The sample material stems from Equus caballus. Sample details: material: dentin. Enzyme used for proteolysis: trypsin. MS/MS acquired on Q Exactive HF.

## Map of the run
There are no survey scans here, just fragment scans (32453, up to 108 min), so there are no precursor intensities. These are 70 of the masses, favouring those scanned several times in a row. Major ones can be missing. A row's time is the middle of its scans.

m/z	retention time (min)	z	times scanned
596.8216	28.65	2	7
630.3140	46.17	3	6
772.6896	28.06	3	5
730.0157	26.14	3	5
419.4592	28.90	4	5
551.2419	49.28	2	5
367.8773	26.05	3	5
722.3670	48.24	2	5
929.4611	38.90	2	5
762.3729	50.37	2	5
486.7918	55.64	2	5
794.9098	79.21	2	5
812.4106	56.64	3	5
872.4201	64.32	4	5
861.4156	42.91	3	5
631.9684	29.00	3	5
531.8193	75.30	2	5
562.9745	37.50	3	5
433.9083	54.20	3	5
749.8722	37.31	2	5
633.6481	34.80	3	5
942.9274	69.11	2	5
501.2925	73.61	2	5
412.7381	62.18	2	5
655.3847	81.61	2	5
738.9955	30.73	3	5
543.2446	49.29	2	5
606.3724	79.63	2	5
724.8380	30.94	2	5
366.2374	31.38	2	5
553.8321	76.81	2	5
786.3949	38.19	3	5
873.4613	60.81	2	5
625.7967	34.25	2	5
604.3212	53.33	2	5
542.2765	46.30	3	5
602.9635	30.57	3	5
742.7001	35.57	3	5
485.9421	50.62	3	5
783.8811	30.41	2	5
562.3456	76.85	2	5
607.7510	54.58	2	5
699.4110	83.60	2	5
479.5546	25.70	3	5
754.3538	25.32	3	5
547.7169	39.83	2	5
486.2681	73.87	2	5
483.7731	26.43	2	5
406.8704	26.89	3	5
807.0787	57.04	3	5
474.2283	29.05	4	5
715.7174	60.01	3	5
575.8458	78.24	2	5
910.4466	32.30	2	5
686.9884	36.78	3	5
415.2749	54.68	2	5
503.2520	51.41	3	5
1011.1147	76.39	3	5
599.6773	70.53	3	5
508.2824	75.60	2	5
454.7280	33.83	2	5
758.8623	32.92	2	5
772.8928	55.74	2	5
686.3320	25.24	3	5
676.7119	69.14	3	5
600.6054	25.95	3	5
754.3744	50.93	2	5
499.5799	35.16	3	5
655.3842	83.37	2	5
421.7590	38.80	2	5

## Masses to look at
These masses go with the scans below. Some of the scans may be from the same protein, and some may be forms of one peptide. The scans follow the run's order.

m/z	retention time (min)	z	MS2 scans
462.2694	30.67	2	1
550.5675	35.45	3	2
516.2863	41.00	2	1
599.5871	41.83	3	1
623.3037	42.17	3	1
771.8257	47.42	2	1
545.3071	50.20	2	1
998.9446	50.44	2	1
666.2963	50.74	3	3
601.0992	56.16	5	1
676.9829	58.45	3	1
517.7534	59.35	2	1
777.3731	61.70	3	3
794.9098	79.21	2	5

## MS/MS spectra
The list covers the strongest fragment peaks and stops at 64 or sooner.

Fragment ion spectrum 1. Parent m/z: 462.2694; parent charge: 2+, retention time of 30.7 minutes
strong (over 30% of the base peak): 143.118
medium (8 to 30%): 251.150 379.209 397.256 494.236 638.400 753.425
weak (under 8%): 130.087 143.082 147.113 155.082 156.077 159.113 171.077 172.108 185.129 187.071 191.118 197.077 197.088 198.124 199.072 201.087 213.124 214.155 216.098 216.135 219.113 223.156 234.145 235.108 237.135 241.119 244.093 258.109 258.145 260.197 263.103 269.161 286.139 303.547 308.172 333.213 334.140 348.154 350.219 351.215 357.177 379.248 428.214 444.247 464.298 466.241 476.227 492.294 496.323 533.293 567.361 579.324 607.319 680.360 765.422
Top candidate: [Carbamidomethyl]-IDAAVHLK, 90%
Peak identities:
130.087,y1-17
143.082,int(AA)
143.118,a1
147.113,y1
187.071,int(DA)
223.156,int(HL-28)
237.135,int(VH)
251.150,int(HL)
258.109,int(DAA)
258.145,a2
260.197,y2
286.139,b2
308.172,int(AVH)
350.219,int(VHL)
357.177,b3
379.209,int(AAVH)
379.248,y3-18
397.256,y3
428.214,b4
496.323,y4
567.361,y5
638.400,y6
753.425,y7

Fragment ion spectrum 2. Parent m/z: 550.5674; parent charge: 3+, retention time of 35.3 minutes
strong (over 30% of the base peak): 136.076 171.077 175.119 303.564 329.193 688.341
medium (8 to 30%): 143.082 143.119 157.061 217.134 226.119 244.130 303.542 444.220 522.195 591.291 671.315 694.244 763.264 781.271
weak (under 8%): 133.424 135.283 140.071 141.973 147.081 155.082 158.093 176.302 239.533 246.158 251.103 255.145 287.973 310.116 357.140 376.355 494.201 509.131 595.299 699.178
Top candidate: ETGDHGDSYPFDGPR, 90%
Peak identities:
136.076,imm Y
155.082,int(GP)
158.093,y1-17
175.119,y1
251.103,int(SY)
255.145,y2-17
310.116,int(GDH)
329.193,y3
444.220,y4
522.195,b5-18
591.291,y5
671.315,y6-17
688.341,y6
694.244,b7-18
781.271,b8-18

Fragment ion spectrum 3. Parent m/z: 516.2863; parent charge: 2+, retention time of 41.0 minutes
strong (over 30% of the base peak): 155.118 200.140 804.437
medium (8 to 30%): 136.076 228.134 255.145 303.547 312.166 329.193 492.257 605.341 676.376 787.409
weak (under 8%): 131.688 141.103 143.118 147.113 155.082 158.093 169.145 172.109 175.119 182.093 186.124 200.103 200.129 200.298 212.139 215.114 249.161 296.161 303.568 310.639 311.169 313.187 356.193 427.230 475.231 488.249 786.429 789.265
Top candidate: [Carbamidomethyl]-GIQALYGPR, 70%
Peak identities:
136.076,imm Y
155.082,int(GP)
158.093,y1-17
172.109,int(QA-28)
175.119,y1
200.103,int(QA)
200.140,a2
228.134,b2
255.145,y2-17
312.166,y3-17
313.187,int(IQA)
329.193,y3
356.193,b3
427.230,b4
475.231,y4-17
492.257,y4
605.341,y5
676.376,y6
787.409,y7-17
804.437,y7

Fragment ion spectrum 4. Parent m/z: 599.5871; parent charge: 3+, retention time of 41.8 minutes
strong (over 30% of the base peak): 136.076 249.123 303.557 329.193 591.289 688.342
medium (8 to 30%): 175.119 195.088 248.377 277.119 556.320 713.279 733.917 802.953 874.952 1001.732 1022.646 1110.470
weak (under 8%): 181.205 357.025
Relative to scan 2, the neutral mass is about 147.06 Da heavier. Shared peaks include scan 2's y1, y3, y5 and y6.
Top candidate: FETGDHGDSYPFDGPR, 90%
Peak identities:
136.076,imm Y
175.119,y1
195.088,int(HG)
249.123,a2
277.119,b2
329.193,y3
591.289,y5
688.342,y6

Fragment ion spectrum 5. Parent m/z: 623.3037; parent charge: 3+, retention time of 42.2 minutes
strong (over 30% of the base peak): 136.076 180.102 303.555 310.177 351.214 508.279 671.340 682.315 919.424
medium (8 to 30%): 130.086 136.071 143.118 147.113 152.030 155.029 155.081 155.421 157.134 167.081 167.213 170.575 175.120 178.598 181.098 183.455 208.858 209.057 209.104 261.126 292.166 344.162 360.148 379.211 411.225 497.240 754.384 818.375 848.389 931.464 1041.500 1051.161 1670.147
Top candidate: GLAHSTDPSALM[Oxidation]YPTYK, 99%
Peak identities:
130.086,y1-17
136.076,imm Y
143.118,a2
147.113,y1
209.104,int(AH)
261.126,int(LM[Oxidation])
292.166,y2-18
310.177,y2
351.214,a4
379.211,b4
411.225,y3
508.279,y4
671.340,y5
682.315,b7
818.375,y6
848.389,b9-18
919.424,b10-18
931.464,y7

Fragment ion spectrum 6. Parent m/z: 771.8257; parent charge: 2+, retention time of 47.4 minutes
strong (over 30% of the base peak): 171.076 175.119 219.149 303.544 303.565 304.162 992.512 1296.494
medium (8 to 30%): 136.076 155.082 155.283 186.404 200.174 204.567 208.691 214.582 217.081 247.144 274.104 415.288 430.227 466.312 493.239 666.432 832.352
Top candidate: FVGDEYYSYDER, 70%
Peak identities:
136.076,imm Y
175.119,y1
219.149,a2
247.144,b2
304.162,b3
832.352,y6
1296.494,y10

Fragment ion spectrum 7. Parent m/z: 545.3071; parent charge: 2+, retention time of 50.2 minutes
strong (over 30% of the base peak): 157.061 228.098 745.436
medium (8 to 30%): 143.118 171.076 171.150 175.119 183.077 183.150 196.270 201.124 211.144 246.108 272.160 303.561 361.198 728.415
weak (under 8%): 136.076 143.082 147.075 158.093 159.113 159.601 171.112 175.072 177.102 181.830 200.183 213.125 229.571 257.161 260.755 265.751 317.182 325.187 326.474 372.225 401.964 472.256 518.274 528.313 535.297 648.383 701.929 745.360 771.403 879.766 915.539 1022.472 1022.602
Top candidate: SSAVPLNFVR, 99%
Peak identities:
143.118,int(AV-28)
147.075,a2
157.061,b2-18
158.093,y1-17
171.112,int(AV)
175.072,b2
175.119,y1
183.150,int(PL-28)
211.144,int(PL)
228.098,b3-18
246.108,b3
257.161,y2-17
325.187,int(PLN)
472.256,int(PLNF)
518.274,y4-17
535.297,y4
648.383,y5
728.415,y6-17
745.436,y6
915.539,y8

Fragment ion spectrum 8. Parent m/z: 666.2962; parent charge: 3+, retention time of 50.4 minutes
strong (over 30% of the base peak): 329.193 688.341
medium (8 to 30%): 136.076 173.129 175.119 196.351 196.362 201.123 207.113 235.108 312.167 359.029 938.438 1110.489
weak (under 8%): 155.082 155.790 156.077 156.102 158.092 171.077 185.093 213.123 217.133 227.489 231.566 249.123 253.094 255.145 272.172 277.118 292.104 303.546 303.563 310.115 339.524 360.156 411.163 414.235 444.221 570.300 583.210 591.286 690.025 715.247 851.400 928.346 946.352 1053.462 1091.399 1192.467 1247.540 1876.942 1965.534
Compared with scan 4, this peptide measures about 200.13 Da heavier. Shared peaks include scan 4's y1, y3, y5 and y6.
Top candidate: ISFETGDHGDSYPFDGPR, 99%
Peak identities:
136.076,imm Y
155.082,int(GP)
158.092,y1-17
173.129,a2
175.119,y1
201.123,b2
207.113,int(SF-28)
235.108,int(SF)
249.123,int(FE-28)
253.094,int(DH)
255.145,y2-17
272.172,y2
277.118,int(FE)
310.115,int(GDH)
312.167,y3-17
329.193,y3
360.156,int(PFD)
411.163,int(TGDH)
444.221,y4
591.286,y5
688.341,y6
851.400,y7
938.438,y8
1053.462,y9
1110.489,y10
1247.540,y11

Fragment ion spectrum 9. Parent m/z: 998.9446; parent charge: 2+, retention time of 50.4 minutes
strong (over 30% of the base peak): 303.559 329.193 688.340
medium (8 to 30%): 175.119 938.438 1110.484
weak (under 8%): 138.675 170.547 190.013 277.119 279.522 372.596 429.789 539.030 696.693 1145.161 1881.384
The same neutral mass as scan 8, in a different charge state and at about the same time. Recurring here: that scan's y1, y3, y6, y8 and y10.
Top candidate: ISFETGDHGDSYPFDGPR, 90%
Peak identities:
175.119,y1
277.119,int(FE)
329.193,y3
688.340,y6
938.438,y8
1110.484,y10

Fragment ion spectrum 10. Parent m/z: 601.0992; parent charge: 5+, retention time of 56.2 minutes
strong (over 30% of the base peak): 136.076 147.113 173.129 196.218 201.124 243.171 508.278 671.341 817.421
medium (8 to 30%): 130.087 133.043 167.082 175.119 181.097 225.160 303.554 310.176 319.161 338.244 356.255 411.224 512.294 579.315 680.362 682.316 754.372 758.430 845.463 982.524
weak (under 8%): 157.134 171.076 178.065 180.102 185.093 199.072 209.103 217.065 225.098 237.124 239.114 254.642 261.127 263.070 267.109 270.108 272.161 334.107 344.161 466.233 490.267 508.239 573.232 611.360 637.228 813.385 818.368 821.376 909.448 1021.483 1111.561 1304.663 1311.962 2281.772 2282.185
Compared with scan 5, this peptide measures about 1133.57 Da heavier. Shared peaks include scan 5's y1, y2, y3, y4, y5 and y6.
Top candidate: TVAAHEFGHALGLAHSTDPSALM[Oxidation]YPTYK, 90%
Peak identities:
130.087,y1-17
136.076,imm Y
147.113,y1
167.082,int(PS-18)
173.129,a2
185.093,int(PS)
201.124,b2
209.103,int(AH)
225.098,int(HS)
239.114,int(HE-28)
254.642,y4^2
261.127,int(LM[Oxidation])
267.109,int(HE)
272.161,b3
310.176,y2
411.224,y3
466.233,y7^2
490.267,y4-18
508.278,y4
671.341,y5
754.372,y6-64
813.385,b8
818.368,y6
1021.483,b10
1304.663,b13

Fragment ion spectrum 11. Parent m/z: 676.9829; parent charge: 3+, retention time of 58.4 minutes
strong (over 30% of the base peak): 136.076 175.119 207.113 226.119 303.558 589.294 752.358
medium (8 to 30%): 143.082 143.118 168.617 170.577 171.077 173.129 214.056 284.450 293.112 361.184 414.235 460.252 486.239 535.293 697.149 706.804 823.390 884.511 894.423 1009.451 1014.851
Top candidate: SFPQLM[Oxidation]SNVDAAYEVADR, 65%; SFP[Oxidation]QLMSNVDAAYEVADR, 25%
The fragments leave the site open.
Peak identities, assuming the first:
136.076,imm Y
143.082,int(AA)
175.119,y1
207.113,a2
226.119,int(PQ)
293.112,int(YE)
361.184,y3
460.252,y4
486.239,int(PQLM[Oxidation])
589.294,y5
752.358,y6
823.390,y7
894.423,y8
1009.451,y9

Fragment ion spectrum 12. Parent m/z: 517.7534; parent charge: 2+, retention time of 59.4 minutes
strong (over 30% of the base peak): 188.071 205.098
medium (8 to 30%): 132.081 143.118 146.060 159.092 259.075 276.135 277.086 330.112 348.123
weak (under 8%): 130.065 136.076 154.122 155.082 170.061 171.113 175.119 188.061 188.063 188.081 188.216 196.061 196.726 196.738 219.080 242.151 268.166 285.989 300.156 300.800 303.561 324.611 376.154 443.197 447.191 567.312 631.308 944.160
Top candidate: AVEM[Oxidation]ALQAW, 99%
Peak identities:
143.118,a2
159.092,imm W
171.113,b2
205.098,y1
276.135,y2
300.156,b3
330.112,int(EM[Oxidation]A-18)
348.123,int(EM[Oxidation]A)
376.154,int(VEM[Oxidation])
447.191,b4
567.312,b6-64
631.308,b6

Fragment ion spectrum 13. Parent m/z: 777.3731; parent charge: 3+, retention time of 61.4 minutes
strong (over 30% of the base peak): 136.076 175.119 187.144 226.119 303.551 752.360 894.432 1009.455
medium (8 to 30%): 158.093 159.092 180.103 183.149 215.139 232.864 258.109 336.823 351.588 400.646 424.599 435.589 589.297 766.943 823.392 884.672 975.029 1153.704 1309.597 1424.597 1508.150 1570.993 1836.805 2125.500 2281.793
Top candidate: ITSSFPQLM[Oxidation]SNVDAAYEVADR, 65%; ITSSFP[Oxidation]QLMSNVDAAYEVADR, 25%
The fragments leave the site open.
Peak identities, assuming the first:
136.076,imm Y
158.093,y1-17
175.119,y1
187.144,a2
215.139,b2
226.119,int(PQ)
258.109,int(DAA)
589.297,y5
752.360,y6
823.392,y7
894.432,y8
1009.455,y9
1309.597,y12

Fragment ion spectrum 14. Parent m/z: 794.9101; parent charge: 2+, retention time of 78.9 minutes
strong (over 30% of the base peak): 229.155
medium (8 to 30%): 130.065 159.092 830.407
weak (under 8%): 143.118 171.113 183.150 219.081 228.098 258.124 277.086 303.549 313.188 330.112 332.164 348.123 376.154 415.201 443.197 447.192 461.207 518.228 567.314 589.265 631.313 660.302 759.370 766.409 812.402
Against scan 12, the neutral mass is about 554.31 Da heavier. Recurring here: that scan's b2, b4 and b6.
Top candidate: AVEM[Oxidation]ALQAWSSAVPL, 99%
Peak identities:
143.118,a2
159.092,imm W
171.113,b2
219.081,int(M[Oxidation]A)
229.155,y2
258.124,int(AW)
277.086,int(EM[Oxidation])
313.188,int(ALQ)
330.112,int(EM[Oxidation]A-18)
332.164,int(M[Oxidation]AL)
348.123,int(EM[Oxidation]A)
376.154,int(VEM[Oxidation])
447.192,b4
461.207,int(EM[Oxidation]AL)
518.228,b5
567.314,b6-64
631.313,b6
759.370,b7
766.409,b8-64
812.402,b8-18
830.407,b8

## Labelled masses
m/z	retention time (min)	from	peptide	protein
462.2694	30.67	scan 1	[Carbamidomethyl]-IDAAVHLK	MMP20
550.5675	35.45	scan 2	ETGDHGDSYPFDGPR	MMP20
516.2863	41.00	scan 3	[Carbamidomethyl]-GIQALYGPR (uncertain)	MMP20, if the peptide is right
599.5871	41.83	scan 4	FETGDHGDSYPFDGPR	MMP20
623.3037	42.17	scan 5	GLAHSTDPSALM[Oxidation]YPTYK	MMP20
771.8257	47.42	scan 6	FVGDEYYSYDER (uncertain)	MMP20, if the peptide is right
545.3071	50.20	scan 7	SSAVPLNFVR	MMP20
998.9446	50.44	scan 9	ISFETGDHGDSYPFDGPR	MMP20
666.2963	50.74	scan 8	ISFETGDHGDSYPFDGPR	MMP20
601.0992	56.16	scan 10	TVAAHEFGHALGLAHSTDPSALM[Oxidation]YPTYK	MMP20
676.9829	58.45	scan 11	SFPQLM[Oxidation]SNVDAAYEVADR (site uncertain)	MMP20
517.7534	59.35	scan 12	AVEM[Oxidation]ALQAW	MMP20
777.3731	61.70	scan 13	ITSSFPQLM[Oxidation]SNVDAAYEVADR (site uncertain)	MMP20
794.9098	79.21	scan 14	AVEM[Oxidation]ALQAWSSAVPL	MMP20

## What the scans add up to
- Scans 1, 2, 4, 5, 7, 8, 9, 10, 11, 12, 13 and 14: 11 peptides of Matrix metallopeptidase 20 (MMP20, F7BFH0). These scans cover residues 141-159, 169-186, 222-249, 336-356 and 394-401 of its 483 residues. Scans 3 and 6 may belong here too.